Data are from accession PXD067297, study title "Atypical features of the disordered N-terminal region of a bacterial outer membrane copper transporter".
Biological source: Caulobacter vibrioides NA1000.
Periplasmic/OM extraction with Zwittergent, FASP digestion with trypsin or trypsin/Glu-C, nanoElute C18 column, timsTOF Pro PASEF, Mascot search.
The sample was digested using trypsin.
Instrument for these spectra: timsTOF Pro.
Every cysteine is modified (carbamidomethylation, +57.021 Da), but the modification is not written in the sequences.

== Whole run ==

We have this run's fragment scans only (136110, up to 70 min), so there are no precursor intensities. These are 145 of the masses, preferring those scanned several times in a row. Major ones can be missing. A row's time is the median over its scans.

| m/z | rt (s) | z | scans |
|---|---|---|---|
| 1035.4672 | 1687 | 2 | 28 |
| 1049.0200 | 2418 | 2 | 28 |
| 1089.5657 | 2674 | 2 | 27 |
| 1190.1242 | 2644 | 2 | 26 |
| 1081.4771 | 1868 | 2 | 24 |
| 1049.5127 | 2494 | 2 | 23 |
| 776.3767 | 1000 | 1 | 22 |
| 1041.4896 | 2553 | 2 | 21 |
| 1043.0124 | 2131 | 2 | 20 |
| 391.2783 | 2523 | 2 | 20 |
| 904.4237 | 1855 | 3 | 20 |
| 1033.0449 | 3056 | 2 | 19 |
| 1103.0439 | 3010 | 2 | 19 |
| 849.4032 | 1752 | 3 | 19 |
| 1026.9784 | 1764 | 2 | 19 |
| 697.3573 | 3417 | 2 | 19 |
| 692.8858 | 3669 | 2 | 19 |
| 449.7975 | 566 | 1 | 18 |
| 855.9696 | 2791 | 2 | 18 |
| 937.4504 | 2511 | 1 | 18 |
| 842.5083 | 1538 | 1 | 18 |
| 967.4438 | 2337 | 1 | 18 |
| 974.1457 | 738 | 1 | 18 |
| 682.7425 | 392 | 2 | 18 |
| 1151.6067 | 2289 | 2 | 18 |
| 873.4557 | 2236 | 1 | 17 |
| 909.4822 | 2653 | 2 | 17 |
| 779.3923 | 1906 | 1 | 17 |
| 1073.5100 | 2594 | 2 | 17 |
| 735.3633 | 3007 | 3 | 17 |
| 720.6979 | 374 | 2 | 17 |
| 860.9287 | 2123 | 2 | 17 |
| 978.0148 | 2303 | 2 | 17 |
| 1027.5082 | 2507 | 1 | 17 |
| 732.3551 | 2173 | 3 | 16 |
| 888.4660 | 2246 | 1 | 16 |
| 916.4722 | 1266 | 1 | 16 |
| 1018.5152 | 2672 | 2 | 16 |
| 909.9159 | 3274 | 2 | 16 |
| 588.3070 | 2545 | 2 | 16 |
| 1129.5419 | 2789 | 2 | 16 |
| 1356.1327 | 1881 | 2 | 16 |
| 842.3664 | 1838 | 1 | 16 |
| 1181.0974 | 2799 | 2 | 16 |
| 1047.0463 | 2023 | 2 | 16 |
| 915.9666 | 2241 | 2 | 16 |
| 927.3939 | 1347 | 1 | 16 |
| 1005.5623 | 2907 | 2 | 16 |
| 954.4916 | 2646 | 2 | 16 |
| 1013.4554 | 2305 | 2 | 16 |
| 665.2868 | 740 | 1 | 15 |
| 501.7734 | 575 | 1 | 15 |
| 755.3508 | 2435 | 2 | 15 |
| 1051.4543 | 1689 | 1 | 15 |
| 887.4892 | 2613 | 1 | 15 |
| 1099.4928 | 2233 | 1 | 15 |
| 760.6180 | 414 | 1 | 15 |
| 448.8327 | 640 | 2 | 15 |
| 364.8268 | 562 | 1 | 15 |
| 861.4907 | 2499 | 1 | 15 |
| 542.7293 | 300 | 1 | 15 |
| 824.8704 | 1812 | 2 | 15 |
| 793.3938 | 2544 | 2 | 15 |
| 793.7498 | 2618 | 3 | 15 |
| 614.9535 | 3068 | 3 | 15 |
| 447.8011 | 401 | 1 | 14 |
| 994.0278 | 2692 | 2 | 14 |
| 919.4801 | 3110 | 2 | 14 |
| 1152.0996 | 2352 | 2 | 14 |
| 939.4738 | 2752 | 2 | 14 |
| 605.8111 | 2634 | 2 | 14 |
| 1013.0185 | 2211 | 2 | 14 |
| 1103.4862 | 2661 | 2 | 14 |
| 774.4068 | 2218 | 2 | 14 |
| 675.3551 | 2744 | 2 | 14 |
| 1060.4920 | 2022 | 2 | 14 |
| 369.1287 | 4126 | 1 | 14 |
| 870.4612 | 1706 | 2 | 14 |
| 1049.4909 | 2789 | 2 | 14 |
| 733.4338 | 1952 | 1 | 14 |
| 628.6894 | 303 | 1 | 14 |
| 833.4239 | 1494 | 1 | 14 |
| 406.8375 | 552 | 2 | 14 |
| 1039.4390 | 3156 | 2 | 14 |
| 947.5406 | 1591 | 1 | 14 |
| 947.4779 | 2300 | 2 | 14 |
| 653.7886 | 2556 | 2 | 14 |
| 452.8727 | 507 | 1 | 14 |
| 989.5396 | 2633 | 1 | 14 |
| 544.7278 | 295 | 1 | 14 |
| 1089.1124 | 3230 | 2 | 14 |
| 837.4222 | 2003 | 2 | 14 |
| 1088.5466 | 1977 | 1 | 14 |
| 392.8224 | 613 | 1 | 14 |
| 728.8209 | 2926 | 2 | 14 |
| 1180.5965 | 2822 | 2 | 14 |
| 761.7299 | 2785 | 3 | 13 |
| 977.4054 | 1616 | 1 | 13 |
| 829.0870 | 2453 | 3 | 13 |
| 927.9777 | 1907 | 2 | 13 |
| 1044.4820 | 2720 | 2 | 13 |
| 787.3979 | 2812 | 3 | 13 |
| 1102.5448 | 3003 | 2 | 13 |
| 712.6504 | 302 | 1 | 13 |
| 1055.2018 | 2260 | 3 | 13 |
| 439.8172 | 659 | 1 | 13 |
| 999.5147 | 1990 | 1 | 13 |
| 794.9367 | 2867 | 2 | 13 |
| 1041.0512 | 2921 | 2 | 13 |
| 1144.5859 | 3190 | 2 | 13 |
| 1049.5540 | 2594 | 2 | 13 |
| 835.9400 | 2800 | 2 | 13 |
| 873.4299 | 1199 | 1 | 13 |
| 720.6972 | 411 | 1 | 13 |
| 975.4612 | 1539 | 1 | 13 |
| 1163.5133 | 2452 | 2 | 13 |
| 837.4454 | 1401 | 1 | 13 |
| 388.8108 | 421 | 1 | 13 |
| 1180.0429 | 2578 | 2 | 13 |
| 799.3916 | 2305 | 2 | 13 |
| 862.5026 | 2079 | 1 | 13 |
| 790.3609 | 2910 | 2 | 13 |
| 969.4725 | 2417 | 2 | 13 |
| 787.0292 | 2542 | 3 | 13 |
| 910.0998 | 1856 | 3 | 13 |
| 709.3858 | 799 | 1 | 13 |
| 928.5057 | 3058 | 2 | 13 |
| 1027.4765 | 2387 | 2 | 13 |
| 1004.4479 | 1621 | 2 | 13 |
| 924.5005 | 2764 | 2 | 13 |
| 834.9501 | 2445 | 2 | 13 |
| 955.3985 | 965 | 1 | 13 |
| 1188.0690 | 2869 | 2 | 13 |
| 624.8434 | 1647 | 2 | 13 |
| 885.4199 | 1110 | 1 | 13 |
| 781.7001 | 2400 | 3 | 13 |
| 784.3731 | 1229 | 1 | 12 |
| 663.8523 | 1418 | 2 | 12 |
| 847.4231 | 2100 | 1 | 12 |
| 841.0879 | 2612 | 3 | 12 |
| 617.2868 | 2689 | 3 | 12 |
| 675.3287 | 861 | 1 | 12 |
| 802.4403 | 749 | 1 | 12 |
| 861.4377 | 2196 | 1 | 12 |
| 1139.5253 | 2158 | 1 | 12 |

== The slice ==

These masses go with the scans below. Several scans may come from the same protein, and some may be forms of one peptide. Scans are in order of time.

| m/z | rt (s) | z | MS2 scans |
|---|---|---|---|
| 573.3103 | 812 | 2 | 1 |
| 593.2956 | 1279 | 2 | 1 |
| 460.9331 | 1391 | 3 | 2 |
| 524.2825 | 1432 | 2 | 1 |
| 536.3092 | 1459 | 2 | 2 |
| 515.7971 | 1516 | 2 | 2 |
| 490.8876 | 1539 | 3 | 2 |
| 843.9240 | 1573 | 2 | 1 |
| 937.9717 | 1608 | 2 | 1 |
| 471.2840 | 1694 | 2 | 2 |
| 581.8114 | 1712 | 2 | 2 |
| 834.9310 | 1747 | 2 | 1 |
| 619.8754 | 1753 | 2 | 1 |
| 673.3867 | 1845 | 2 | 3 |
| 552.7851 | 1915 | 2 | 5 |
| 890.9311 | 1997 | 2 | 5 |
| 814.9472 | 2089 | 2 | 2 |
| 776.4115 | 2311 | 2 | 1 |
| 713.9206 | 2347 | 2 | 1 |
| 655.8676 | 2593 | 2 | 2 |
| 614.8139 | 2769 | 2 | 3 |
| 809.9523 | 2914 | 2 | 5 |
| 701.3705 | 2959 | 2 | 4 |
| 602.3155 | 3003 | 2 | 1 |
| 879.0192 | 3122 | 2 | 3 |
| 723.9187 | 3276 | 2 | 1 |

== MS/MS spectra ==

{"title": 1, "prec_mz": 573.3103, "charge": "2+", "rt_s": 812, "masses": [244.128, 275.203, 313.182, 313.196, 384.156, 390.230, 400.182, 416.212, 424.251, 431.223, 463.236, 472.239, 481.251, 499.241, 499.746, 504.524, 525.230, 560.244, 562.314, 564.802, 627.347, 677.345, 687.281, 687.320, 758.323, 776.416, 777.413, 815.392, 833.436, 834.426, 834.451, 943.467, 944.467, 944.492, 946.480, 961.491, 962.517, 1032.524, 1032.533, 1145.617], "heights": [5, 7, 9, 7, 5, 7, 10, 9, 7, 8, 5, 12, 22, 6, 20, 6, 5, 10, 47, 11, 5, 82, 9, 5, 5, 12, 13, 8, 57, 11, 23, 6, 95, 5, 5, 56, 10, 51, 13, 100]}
Peak annotations: 1145.617 [precursor], 944.467 [y9-NH3], 677.345 [y6], 833.436 [y8], 961.491 [y9], 562.314 [y5], 481.251 [y9^2], 1032.533 [y10], 472.239 [y9-H2O^2], 776.416 [y7], 564.802 [precursor-NH3^2], 400.182 [internal-QGVD], 313.182 [b3], 416.212 [internal-ATDK], 390.230 [y3], 275.203 [y2], 943.467 [y9-H2O], 244.128 [internal-DK]
Sequence: IAQGVDATDKK - confident

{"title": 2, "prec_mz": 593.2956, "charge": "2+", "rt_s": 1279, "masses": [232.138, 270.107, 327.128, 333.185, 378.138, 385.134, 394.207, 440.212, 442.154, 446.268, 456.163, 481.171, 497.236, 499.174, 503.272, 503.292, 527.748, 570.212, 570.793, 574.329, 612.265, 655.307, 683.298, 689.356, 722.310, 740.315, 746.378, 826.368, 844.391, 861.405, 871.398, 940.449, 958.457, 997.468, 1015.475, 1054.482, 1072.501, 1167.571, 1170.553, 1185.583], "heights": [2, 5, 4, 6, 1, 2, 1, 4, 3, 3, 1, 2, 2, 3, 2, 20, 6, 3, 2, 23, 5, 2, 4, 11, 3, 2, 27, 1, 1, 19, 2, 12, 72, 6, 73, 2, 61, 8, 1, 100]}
Peak annotations: 1185.583 [precursor], 1015.475 [y11], 958.457 [y10], 1072.501 [y12], 746.378 [y8], 574.329 [y6], 503.292 [y5], 861.405 [y9], 940.449 [y10-H2O], 689.356 [y7], 333.185 [y3], 997.468 [y11-H2O], 527.748 [y12-H2O^2], 612.265 [b7], 270.107 [internal-GPD], 440.212 [b5], 683.298 [b8], 327.128 [internal-GGPD], 722.310 [b9-H2O], 446.268 [y4], 1054.482 [y12-H2O], 740.315 [b9], 655.307 [a8], 232.138 [y2], 497.236 [b6], 385.134 [internal-PDGD]
Sequence: IGGPDGDAGLTGR - confident

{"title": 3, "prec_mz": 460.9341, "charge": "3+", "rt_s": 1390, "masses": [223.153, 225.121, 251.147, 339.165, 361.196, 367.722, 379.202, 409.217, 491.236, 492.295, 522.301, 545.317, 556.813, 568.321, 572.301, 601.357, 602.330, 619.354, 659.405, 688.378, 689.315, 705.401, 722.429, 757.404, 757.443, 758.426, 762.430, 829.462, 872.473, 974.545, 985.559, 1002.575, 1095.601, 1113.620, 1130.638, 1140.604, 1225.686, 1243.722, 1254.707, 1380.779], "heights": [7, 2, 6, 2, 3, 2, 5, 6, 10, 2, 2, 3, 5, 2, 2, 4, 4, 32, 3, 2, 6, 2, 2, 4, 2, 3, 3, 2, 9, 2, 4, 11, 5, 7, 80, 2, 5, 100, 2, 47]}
Peak annotations: 1243.722 [y10], 1130.638 [y9], 1380.779 [precursor], 619.354 [y5], 1002.575 [y8], 872.473 [y7-NH3], 1113.620 [y9-NH3], 223.153 [a2], 409.217 [y3], 251.147 [b2], 379.202 [b3], 602.330 [y5-NH3], 985.559 [y8-NH3], 758.426 [y6-NH3], 762.430 [b6], 361.196 [b3-H2O], 522.301 [y4], 568.321 [b9^2], 492.295 [b4]
Sequence: HLQLNRPIYAR - confident

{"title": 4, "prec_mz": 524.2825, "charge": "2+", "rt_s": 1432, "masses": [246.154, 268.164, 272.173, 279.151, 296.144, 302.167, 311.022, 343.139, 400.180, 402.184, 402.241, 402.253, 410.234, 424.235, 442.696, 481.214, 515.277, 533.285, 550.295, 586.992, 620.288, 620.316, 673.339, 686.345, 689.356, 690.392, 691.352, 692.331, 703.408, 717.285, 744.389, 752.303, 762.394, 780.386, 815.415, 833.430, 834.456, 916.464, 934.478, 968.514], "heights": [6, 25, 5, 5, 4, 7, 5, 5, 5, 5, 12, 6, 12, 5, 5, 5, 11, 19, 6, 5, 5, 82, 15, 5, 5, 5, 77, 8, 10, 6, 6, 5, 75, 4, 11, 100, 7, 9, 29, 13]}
Peak annotations: 833.430 [y9], 620.316 [y6], 691.352 [y7], 762.394 [y8], 934.478 [y10], 268.164 [b3-H2O], 533.285 [y5], 673.339 [y7-H2O], 402.241 [y4], 410.234 [b5-H2O], 815.415 [y9-H2O], 515.277 [b6], 916.464 [y10-H2O], 246.154 [y2], 744.389 [y8-H2O]
Sequence: LTAAASMVGAR - confident

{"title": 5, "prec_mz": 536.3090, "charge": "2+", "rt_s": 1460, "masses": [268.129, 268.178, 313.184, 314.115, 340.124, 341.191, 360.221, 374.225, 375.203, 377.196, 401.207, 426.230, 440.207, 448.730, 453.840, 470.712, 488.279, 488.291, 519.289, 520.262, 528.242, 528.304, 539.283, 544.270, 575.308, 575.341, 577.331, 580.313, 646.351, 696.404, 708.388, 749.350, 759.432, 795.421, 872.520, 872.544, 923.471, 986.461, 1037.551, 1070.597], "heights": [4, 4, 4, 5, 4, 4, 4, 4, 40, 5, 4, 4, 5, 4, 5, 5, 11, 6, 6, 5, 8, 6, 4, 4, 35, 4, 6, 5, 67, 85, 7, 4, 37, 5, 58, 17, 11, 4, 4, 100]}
Peak annotations: 646.351 [y8], 872.520 [y10], 759.432 [y9], 575.308 [y7], 488.279 [y6], 313.184 [b3], 360.221 [y4]
Sequence: AQLLASAGGGVK - confident

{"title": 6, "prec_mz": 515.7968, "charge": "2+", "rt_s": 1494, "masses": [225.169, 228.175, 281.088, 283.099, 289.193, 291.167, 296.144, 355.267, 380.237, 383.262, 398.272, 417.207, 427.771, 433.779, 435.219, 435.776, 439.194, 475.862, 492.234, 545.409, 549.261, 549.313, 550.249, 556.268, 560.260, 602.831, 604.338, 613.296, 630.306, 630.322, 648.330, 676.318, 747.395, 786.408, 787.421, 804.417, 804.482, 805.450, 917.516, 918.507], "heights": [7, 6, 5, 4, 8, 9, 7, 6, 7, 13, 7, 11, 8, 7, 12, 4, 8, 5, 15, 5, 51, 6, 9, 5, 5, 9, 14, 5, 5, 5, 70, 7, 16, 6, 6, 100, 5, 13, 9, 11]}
Peak annotations: 804.417 [y10], 648.330 [y8], 549.261 [y7], 747.395 [y9], 492.234 [y6], 383.262 [b4], 435.219 [y5], 417.207 [y5-H2O], 291.167 [y3], 786.408 [y10-H2O], 355.267 [a4], 630.322 [y8-H2O]
Sequence: ILGVVGGSGSGK - confident

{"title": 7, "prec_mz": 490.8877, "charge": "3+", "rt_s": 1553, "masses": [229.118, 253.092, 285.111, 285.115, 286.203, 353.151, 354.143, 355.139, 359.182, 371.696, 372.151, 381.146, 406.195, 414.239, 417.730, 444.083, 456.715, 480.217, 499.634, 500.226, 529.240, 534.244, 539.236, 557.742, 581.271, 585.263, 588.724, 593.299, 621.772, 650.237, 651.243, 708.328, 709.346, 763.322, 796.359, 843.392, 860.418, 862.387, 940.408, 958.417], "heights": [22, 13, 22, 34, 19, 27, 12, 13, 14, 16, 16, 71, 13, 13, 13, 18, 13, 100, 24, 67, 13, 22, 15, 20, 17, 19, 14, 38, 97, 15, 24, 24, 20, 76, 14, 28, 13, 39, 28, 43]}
Peak annotations: 621.772 [y11^2], 763.322 [y6], 500.226 [y8^2], 862.387 [y7], 285.115 [y2], 708.328 [b7], 229.118 [b2], 557.742 [y9^2], 372.151 [y3], 650.237 [y5], 354.143 [y3-H2O]
Sequence: DLGADHVIDYSHE - confident

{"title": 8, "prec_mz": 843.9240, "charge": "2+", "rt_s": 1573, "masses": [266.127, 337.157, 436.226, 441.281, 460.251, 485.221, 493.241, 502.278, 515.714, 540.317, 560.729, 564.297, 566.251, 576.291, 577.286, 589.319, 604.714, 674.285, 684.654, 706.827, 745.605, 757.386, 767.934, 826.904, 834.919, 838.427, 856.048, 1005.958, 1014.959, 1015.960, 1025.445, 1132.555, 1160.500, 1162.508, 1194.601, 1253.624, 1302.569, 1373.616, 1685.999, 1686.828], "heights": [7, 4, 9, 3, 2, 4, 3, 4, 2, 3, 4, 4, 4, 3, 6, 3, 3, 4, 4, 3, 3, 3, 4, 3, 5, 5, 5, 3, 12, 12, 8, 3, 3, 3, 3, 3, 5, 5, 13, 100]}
Peak annotations: 436.226 [b4], 266.127 [b2], 834.919 [precursor-H2O^2], 674.285 [y5-NH3], 337.157 [b3], 589.319 [b6-NH3], 1194.601 [y9], 576.291 [y4]
Sequence: HQAVGLNYIDTYHR - fairly confident

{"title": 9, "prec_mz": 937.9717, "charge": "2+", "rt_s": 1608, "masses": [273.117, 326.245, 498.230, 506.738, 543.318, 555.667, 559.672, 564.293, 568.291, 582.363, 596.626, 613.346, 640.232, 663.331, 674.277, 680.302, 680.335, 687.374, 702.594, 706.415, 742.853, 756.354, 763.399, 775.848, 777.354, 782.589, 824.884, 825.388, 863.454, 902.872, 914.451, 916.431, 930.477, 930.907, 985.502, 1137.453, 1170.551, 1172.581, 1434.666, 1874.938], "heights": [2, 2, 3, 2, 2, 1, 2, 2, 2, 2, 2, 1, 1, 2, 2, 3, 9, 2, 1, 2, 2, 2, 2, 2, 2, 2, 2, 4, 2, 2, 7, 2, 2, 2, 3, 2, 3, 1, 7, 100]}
Peak annotations: 1874.938 [precursor], 680.335 [y8], 914.451 [y10], 1434.666 [y16], 825.388 [y18^2+i], 985.502 [y11], 1170.551 [y14], 824.884 [y18^2], 687.374 [b6-H2O], 326.245 [b3]
Sequence: IIVDTYGGAAPHGGGAFSGK - fairly confident

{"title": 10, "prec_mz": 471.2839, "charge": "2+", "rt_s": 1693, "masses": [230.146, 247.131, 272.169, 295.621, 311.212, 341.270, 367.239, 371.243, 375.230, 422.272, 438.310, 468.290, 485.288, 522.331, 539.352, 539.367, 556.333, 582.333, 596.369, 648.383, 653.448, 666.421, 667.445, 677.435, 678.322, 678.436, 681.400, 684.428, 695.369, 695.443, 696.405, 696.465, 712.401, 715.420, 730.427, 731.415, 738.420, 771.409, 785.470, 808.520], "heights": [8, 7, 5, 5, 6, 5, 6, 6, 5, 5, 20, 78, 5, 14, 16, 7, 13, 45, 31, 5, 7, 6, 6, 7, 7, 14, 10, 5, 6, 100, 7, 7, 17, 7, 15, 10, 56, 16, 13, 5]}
Peak annotations: 695.443 [b7], 596.369 [b6], 785.470 [y7], 556.333 [y5], 230.146 [a3], 677.435 [b7-H2O], 247.131 [y2], 667.445 [a7], 666.421 [y6-H2O], 684.428 [y6], 808.520 [b8]
Sequence: GVTKPIVLD - confident

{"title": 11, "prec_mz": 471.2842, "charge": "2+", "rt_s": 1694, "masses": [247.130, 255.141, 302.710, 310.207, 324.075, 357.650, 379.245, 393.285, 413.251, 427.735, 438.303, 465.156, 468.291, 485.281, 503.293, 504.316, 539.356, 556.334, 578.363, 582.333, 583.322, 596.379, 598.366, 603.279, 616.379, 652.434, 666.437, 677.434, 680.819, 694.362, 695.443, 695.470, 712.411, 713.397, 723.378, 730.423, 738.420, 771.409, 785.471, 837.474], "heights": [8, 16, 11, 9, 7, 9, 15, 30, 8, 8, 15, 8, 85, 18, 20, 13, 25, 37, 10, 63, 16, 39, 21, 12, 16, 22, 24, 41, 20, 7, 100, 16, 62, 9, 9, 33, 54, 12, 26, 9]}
Same precursor as scan 10 and at about the same time. Shared peaks include scan 10's b6, b7, y2, y5 and y7.
Peak annotations: 695.443 [b7], 677.434 [b7-H2O], 596.379 [b6], 556.334 [y5], 785.471 [y7], 578.363 [b6-H2O], 247.130 [y2]
Sequence: GVTKPIVLD - confident

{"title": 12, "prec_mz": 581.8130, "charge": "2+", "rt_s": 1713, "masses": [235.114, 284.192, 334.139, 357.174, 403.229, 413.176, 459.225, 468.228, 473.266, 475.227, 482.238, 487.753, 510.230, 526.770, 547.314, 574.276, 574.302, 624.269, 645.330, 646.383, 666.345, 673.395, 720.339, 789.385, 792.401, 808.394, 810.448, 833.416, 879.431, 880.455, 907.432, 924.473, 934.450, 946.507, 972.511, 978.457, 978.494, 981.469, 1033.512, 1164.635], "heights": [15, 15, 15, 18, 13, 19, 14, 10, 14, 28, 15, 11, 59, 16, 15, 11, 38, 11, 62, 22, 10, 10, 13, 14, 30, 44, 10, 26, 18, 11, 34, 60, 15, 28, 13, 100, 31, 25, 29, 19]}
Peak annotations: 510.230 [y5], 808.394 [y8], 978.494 [y10], 413.176 [y4], 879.431 [y9], 284.192 [b3], 720.339 [y7-NH3], 624.269 [y6]
Sequence: LAVAALNPHAGE - confident

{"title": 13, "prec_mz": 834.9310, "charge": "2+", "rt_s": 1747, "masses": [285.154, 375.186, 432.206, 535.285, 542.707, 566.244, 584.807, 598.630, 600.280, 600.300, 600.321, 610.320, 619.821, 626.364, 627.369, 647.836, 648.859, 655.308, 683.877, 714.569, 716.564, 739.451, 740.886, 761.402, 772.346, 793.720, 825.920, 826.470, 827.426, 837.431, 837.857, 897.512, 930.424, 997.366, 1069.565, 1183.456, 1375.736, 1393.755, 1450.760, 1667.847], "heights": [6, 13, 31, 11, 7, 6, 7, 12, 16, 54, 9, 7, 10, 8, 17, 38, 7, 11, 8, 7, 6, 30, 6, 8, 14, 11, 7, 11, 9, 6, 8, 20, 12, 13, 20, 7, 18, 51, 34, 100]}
Peak annotations: 600.300 [y7], 1393.755 [b15], 647.836 [b14^2], 1450.760 [b16], 432.206 [y5], 739.451 [b7], 897.512 [b9], 1069.565 [b11], 1375.736 [b15-H2O], 772.346 [y9], 375.186 [y4], 930.424 [y11], 535.285 [b11^2], 826.470 [b8], 761.402 [b17^2], 626.364 [b6], 610.320 [b13-H2O^2], 825.920 [precursor-H2O^2], 285.154 [internal-AGVG], 740.886 [y16^2]
Sequence: TSRPLAISAGDPAGVGAE - confident

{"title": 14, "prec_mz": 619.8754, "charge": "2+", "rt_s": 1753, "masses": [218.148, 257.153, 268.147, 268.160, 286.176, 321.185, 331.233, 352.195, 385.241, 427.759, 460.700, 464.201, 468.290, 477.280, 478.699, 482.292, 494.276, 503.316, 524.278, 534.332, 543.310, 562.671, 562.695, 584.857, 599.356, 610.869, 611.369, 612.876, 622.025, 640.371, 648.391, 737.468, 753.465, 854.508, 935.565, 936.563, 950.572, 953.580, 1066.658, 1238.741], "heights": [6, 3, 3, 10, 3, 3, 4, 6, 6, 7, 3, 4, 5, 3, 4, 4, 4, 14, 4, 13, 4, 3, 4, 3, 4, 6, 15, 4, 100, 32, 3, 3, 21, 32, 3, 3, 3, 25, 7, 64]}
Peak annotations: 1238.741 [precursor], 640.371 [y6], 854.508 [y8], 953.580 [y9], 753.465 [y7], 611.369 [precursor-NH3^2], 503.316 [y5], 268.160 [b3-H2O], 427.759 [y8^2], 1066.658 [y10], 352.195 [internal-TIH], 385.241 [b4], 218.148 [y2], 610.869 [precursor-H2O^2], 468.290 [b5-H2O], 331.233 [y3], 936.563 [y9-NH3], 935.565 [y9-H2O], 286.176 [b3]
Sequence: ATLVTIHTALAK - confident

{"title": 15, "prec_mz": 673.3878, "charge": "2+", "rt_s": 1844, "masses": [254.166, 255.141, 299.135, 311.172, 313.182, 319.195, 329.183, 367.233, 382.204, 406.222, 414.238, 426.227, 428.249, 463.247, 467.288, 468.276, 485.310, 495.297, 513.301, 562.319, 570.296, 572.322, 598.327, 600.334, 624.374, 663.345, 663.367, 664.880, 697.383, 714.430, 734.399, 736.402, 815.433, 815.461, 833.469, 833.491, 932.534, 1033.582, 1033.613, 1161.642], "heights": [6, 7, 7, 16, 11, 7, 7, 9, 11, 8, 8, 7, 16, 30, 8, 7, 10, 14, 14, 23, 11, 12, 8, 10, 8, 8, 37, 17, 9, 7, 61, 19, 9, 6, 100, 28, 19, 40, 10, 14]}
Peak annotations: 833.469 [y9], 734.399 [y8], 1033.582 [y11], 663.367 [y7], 463.247 [y5], 562.319 [y6], 932.534 [y10], 664.880 [precursor-NH3^2], 495.297 [b6-H2O], 513.301 [b6], 1161.642 [y13], 572.322 [y13-H2O^2], 313.182 [b4], 406.222 [y4], 414.238 [b5], 319.195 [y3], 815.461 [y9-H2O]
Sequence: ALGATVVATVGSTAK - confident

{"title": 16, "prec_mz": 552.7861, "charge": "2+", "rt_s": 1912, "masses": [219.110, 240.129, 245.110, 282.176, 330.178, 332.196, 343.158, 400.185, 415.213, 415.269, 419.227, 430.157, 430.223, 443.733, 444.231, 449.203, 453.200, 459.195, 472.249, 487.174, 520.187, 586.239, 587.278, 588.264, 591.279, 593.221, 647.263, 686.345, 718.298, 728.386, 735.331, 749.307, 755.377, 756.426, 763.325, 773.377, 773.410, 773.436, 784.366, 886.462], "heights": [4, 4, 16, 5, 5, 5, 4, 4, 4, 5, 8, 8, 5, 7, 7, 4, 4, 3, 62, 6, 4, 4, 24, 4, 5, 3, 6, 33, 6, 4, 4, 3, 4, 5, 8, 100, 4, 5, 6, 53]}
Peak annotations: 773.377 [y7], 472.249 [y4], 886.462 [y8], 686.345 [y6], 587.278 [y5], 419.227 [b4], 444.231 [y8^2+i], 443.733 [y8^2], 332.196 [b3], 219.110 [b2]
Sequence: AFLSVDPEAR - confident

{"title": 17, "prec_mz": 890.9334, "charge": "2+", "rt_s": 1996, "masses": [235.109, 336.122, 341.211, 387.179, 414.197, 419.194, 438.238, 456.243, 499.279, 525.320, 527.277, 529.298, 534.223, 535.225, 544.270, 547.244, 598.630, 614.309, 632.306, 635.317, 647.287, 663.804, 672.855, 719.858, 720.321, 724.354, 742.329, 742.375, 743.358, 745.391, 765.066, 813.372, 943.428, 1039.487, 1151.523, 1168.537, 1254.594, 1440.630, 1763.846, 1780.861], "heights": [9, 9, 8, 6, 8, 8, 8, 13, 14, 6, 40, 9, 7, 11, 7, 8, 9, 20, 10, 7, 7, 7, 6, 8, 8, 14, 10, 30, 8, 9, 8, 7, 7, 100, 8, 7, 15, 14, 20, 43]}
Peak annotations: 1039.487 [y10], 1780.861 [precursor], 527.277 [b6], 742.375 [b8], 614.309 [b7], 1254.594 [y12], 724.354 [b8-H2O], 1440.630 [y14], 456.243 [b5], 742.329 [y7], 336.122 [y3], 414.197 [internal-SQPT], 438.238 [b5-H2O], 534.223 [y5], 672.855 [b14^2]
Sequence: GGLIDASQPTVHAPTMGE - confident

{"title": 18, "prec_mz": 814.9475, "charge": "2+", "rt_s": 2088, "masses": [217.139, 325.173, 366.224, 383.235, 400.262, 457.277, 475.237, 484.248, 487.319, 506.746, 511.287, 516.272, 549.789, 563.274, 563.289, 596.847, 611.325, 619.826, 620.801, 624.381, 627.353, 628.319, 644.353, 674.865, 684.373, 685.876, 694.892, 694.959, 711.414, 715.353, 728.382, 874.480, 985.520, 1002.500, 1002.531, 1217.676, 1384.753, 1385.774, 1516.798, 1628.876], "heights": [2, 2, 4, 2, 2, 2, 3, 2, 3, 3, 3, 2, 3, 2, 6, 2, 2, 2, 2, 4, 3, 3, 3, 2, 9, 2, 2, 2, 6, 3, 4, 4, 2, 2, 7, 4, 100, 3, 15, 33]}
Peak annotations: 1384.753 [y12], 1628.876 [precursor], 684.373 [y12-NH3^2], 1002.531 [y8], 711.414 [y6], 874.480 [y7], 624.381 [y5], 511.287 [internal-PATLQ], 627.353 [b6], 644.353 [y11^2], 487.319 [y4], 563.274 [b10-NH3^2], 217.139 [a2]
Sequence: LMPATLQYSHNILK - confident

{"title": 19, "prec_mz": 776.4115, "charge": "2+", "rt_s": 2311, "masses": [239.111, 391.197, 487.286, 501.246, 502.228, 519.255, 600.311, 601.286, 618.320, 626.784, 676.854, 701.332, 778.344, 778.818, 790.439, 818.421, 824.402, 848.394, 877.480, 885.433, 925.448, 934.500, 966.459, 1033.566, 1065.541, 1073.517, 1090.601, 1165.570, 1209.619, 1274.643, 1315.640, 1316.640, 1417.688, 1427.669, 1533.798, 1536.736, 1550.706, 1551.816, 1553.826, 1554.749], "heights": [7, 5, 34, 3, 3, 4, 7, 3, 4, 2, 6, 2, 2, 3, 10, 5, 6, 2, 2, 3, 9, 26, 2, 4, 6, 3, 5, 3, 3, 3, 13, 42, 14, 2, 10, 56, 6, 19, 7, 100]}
Peak annotations: 487.286 [y5], 934.500 [y10], 1551.816 [precursor], 790.439 [y8], 600.311 [b6-H2O], 1065.541 [b11], 1090.601 [y12], 391.197 [internal-SGFV], 1033.566 [y11], 519.255 [b5], 618.320 [b6], 501.246 [b5-H2O], 601.286 [b6-NH3], 502.228 [b5-NH3], 966.459 [b10], 877.480 [y9]
Sequence: VTFNGVGSGFVPGSVK - fairly confident

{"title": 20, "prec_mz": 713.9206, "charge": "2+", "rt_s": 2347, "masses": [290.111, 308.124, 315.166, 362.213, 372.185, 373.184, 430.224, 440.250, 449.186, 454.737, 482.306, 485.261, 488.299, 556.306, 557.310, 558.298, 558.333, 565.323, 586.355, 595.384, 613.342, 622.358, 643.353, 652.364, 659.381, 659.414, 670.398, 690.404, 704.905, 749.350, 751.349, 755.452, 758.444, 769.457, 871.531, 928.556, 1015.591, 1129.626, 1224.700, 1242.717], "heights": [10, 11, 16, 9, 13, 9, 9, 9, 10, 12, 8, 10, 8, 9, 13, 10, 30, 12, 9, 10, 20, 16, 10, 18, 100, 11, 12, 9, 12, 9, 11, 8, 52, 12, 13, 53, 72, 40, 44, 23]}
Peak annotations: 659.381 [y6], 1015.591 [y10], 928.556 [y9], 758.444 [y7], 1224.700 [y12-H2O], 1129.626 [y11], 558.333 [y5], 1242.717 [y12], 613.342 [y12-NH3^2], 652.364 [b7-NH3], 315.166 [internal-INS], 871.531 [y8], 372.185 [internal-INSG], 565.323 [y11^2], 704.905 [precursor-H2O^2], 556.306 [b6]
Sequence: AIINSGLVTAQALR - confident

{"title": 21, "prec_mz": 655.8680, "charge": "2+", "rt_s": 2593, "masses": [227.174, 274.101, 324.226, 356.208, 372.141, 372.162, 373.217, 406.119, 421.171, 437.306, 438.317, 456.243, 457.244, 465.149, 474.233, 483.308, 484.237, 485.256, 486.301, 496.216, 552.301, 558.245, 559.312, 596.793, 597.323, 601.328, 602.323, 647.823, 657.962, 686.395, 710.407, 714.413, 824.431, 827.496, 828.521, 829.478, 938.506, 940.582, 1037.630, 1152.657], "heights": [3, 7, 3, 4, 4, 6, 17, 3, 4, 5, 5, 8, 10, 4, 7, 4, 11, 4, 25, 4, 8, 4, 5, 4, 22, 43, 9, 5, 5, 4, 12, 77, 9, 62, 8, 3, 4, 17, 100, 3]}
Peak annotations: 1037.630 [y9], 714.413 [y6], 827.496 [y7], 601.328 [y5], 486.301 [y4], 597.323 [b6], 373.217 [y3], 940.582 [y8], 710.407 [b7], 484.237 [b5], 456.243 [a5], 274.101 [b3], 938.506 [b9], 324.226 [internal-PIL], 227.174 [internal-IL], 1152.657 [y10]
Sequence: TGDPILIDIPTR - confident

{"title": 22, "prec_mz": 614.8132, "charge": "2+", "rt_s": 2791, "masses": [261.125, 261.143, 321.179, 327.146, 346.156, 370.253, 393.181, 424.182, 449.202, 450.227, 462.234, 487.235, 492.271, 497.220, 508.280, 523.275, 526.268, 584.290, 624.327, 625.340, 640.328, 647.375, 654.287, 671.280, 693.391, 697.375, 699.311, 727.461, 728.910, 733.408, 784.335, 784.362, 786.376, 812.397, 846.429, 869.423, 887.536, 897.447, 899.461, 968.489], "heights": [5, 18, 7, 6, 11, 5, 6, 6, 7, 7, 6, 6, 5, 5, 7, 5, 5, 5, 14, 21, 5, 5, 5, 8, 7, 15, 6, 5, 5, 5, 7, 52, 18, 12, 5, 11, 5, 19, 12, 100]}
Peak annotations: 968.489 [b10], 784.362 [b8], 897.447 [b9], 261.143 [y2], 624.327 [b7]
Sequence: IGVDPAACLALE - leaning

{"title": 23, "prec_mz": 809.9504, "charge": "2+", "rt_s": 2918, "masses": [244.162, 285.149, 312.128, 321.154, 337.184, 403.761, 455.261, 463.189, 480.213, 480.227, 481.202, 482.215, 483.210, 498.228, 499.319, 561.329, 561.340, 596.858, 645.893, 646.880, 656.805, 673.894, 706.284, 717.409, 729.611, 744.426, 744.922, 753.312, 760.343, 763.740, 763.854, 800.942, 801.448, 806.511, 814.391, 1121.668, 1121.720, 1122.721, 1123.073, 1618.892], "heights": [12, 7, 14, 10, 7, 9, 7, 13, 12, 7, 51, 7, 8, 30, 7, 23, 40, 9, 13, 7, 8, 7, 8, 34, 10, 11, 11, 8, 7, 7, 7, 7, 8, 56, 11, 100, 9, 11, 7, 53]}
Peak annotations: 1121.668 [y11], 806.511 [y8], 1618.892 [precursor], 481.202 [b6-NH3], 561.340 [y11^2], 717.409 [y15^2], 498.228 [b6], 312.128 [b4-H2O], 244.162 [y2], 480.213 [b6-H2O], 744.922 [y16-NH3^2+i], 744.426 [y16-NH3^2], 403.761 [y8^2], 596.858 [y12^2], 801.448 [precursor-NH3^2], 800.942 [precursor-H2O^2], 455.261 [internal-FPPL], 337.184 [internal-PAPA], 673.894 [y14^2], 499.319 [y5]
Sequence: NASGPAPAFPPLALAPK - fairly confident

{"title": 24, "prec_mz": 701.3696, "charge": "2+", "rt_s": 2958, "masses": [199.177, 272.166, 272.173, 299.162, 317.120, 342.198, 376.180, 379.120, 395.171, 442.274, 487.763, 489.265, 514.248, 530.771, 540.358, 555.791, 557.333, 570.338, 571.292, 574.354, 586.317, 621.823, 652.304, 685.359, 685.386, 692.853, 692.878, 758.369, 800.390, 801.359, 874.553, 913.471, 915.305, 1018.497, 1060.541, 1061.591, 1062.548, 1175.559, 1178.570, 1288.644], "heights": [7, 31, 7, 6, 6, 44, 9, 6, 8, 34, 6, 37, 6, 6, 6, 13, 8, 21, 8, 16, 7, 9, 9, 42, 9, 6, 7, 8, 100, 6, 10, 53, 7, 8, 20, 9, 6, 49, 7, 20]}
Peak annotations: 800.390 [y7], 913.471 [y8], 1175.559 [y10], 342.198 [b3], 685.359 [y6], 489.265 [b4], 442.274 [y4], 570.338 [y5], 1288.644 [y11], 1060.541 [y9], 199.177 [a2], 272.173 [y2], 692.853 [precursor-NH3^2], 530.771 [y9^2]
Sequence: ILDFLDDQGLPR - confident

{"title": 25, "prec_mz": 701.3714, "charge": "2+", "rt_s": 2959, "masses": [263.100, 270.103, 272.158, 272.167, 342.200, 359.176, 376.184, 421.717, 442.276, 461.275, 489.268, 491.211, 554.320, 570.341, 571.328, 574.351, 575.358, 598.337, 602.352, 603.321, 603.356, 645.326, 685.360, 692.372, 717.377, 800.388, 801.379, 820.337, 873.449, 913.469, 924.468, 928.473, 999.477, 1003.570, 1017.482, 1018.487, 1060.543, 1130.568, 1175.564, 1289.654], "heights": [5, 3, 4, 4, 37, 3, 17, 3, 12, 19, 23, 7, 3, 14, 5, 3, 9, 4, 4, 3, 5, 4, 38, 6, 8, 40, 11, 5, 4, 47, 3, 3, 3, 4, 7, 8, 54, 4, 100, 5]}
Same precursor as scan 24 and at about the same time. The peaks in common include scan 24's b4, y2, y4, y6, y7, y8, y9 and y10.
Peak annotations: 1175.564 [y10], 1060.543 [y9], 913.469 [y8], 800.388 [y7], 685.360 [y6], 342.200 [b3], 489.268 [b4], 461.275 [a4], 376.184 [internal-LDF], 442.276 [y4], 717.377 [b6], 1018.487 [b9+i], 1017.482 [b9], 491.211 [internal-DFLD], 263.100 [internal-DF], 602.352 [b5], 272.167 [y2], 1130.568 [b10], 999.477 [b9-H2O]
Sequence: ILDFLDDQGLPR - confident

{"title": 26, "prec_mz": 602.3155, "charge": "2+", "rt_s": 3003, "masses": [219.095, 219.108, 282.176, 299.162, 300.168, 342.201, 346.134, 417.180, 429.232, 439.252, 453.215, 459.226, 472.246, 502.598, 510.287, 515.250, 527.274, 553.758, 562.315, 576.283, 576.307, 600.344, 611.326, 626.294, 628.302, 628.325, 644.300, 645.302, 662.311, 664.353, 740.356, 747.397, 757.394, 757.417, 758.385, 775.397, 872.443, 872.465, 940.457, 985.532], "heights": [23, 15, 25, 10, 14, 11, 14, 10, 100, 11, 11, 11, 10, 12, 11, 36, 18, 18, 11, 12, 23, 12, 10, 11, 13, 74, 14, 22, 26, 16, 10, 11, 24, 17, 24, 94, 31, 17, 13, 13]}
Peak annotations: 429.232 [y4], 775.397 [b7], 628.325 [b6], 872.443 [b8], 757.394 [b7-H2O], 219.095 [y2], 576.307 [y5], 527.274 [b5], 985.532 [b9], 747.397 [a7], 342.201 [b3]
Sequence: IDIGQTFPLAE - confident

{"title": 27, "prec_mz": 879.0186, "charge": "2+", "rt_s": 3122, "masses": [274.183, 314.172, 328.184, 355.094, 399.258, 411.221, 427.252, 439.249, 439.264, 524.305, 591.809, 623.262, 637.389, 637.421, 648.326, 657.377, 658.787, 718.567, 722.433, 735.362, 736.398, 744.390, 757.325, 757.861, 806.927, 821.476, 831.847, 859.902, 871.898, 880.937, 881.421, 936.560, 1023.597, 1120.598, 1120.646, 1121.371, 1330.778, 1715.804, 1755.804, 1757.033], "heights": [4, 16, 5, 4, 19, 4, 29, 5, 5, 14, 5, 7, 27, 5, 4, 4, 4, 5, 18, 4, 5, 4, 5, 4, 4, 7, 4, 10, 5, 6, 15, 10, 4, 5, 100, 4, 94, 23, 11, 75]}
Peak annotations: 1120.646 [y11], 1330.778 [y13], 1757.033 [precursor], 427.252 [b4], 637.389 [b6], 399.258 [a4], 722.433 [y14^2], 314.172 [b3], 524.305 [b5], 936.560 [y9], 821.476 [b8], 328.184 [internal-VDL], 657.377 [y13-NH3^2], 1023.597 [y10], 274.183 [y2]
Sequence: VVDLPLPSPGPGQILVR - fairly confident

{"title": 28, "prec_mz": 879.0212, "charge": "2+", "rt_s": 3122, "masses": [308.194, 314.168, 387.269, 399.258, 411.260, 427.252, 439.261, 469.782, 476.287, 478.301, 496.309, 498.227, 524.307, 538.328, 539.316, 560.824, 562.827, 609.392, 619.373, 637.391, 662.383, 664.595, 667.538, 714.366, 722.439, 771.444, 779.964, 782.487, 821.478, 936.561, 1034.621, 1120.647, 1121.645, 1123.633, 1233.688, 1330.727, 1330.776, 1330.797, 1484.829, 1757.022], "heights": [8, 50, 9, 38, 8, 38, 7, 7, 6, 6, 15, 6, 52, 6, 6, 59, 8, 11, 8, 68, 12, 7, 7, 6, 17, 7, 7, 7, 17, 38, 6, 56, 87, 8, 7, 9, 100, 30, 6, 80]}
The same precursor as scan 27 and at about the same time. Recurring here: scan 27's b4, b5, b6, b8, y9, y11, y13 and y14^2.
Peak annotations: 1330.776 [y13], 1757.022 [precursor], 637.391 [b6], 560.824 [y11^2], 1120.647 [y11], 524.307 [b5], 314.168 [b3], 936.561 [y9], 427.252 [b4], 399.258 [a4], 821.478 [b8], 722.439 [y14^2], 496.309 [a5], 609.392 [a6], 387.269 [y3], 308.194 [internal-PLP], 619.373 [b6-H2O], 779.964 [y15^2], 782.487 [y7], 771.444 [y15-NH3^2]
Sequence: VVDLPLPSPGPGQILVR - confident

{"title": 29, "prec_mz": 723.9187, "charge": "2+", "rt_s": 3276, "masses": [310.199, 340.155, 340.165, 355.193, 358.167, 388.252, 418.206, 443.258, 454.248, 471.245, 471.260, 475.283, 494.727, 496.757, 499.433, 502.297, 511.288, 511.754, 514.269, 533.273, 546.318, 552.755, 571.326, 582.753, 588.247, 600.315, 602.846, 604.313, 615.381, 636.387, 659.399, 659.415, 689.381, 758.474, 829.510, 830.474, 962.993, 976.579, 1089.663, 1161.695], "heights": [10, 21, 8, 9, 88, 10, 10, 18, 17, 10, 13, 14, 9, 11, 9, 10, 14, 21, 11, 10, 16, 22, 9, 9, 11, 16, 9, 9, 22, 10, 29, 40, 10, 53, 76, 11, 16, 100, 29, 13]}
Peak annotations: 976.579 [y10], 358.167 [b4], 829.510 [y9], 758.474 [y8], 659.415 [y7], 1089.663 [y11], 443.258 [a5], 600.315 [b6-H2O], 546.318 [y6], 475.283 [y5], 471.260 [b5], 388.252 [y4], 340.165 [b4-H2O]
Sequence: SAQALFAVIASGAIK - confident

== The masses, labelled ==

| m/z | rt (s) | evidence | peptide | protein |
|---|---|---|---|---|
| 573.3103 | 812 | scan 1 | IAQGVDATDKK | metK |
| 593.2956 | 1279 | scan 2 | IGGPDGDAGLTGR | metK |
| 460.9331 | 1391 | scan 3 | HLQLNRPIYAR | metK |
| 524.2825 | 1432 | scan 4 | LTAAASMVGAR | pdxA |
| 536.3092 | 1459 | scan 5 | AQLLASAGGGVK | pdxA |
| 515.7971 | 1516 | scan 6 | ILGVVGGSGSGK | ABC transporter ATP-binding protein (A0A0H3C8Z9) |
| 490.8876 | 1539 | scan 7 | DLGADHVIDYSHE | qor |
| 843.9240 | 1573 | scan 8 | HQAVGLNYIDTYHR | qor |
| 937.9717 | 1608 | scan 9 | IIVDTYGGAAPHGGGAFSGK | metK |
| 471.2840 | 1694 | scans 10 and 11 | GVTKPIVLD | YceI-family periplasmic protein (A0A0H3CBR8) |
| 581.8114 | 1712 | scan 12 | LAVAALNPHAGE | pdxA |
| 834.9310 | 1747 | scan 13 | TSRPLAISAGDPAGVGAE | pdxA |
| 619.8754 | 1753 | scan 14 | ATLVTIHTALAK | pdxA |
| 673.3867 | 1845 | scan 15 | ALGATVVATVGSTAK | qor |
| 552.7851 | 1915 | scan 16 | AFLSVDPEAR | metK |
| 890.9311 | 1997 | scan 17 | GGLIDASQPTVHAPTMGE | ilvD |
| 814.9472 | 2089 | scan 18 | LMPATLQYSHNILK | metK |
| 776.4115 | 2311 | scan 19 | VTFNGVGSGFVPGSVK | YceI-family periplasmic protein (A0A0H3CBR8) |
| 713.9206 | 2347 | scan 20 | AIINSGLVTAQALR | pdxA |
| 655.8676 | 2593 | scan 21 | TGDPILIDIPTR | ilvD |
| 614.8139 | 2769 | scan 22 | IGVDPAACLALE (uncertain) | Phosphatase/phosphohexomutase family protein (A0A0H3C8E9), if the peptide is right |
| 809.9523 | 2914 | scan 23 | NASGPAPAFPPLALAPK | qor |
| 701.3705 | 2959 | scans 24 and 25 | ILDFLDDQGLPR | Phosphatase/phosphohexomutase family protein (A0A0H3C8E9) |
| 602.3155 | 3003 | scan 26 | IDIGQTFPLAE | qor |
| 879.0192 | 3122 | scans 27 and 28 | VVDLPLPSPGPGQILVR | qor |
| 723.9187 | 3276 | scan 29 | SAQALFAVIASGAIK | qor |

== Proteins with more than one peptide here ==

- Scans 1, 2, 3, 9, 16 and 18: 6 peptides of Methionine adenosyltransferase (metK, A0A0H3C5U2). These scans cover residues 32-41, 118-128, 149-162, 253-265, 267-286 and 365-375 of its 407 residues.
- Scans 4, 5, 12, 13, 14 and 20: 6 peptides of 4-hydroxythreonine-4-phosphate dehydrogenase (pdxA, Q9A7N4). These scans cover residues 2-19, 41-52, 140-150, 163-174, 183-196 and 206-217 of its 333 residues.
- Scans 7, 8, 15, 23, 26, 27, 28 and 29: 7 peptides of Quinone oxidoreductase (qor, A0A0H3CEK4). These scans cover residues 17-47, 160-174, 180-192, 237-253 and 275-300 of its 321 residues.
- Scans 10, 11 and 19: 2 peptides of YceI-family periplasmic protein (CCNA_03503, A0A0H3CBR8). These scans cover residues 151-175 of its 213 residues.
- Scans 17 and 21: 2 peptides of Dihydroxy-acid dehydratase (ilvD, B8H367). These scans cover residues 342-359 and 543-554 of its 617 residues.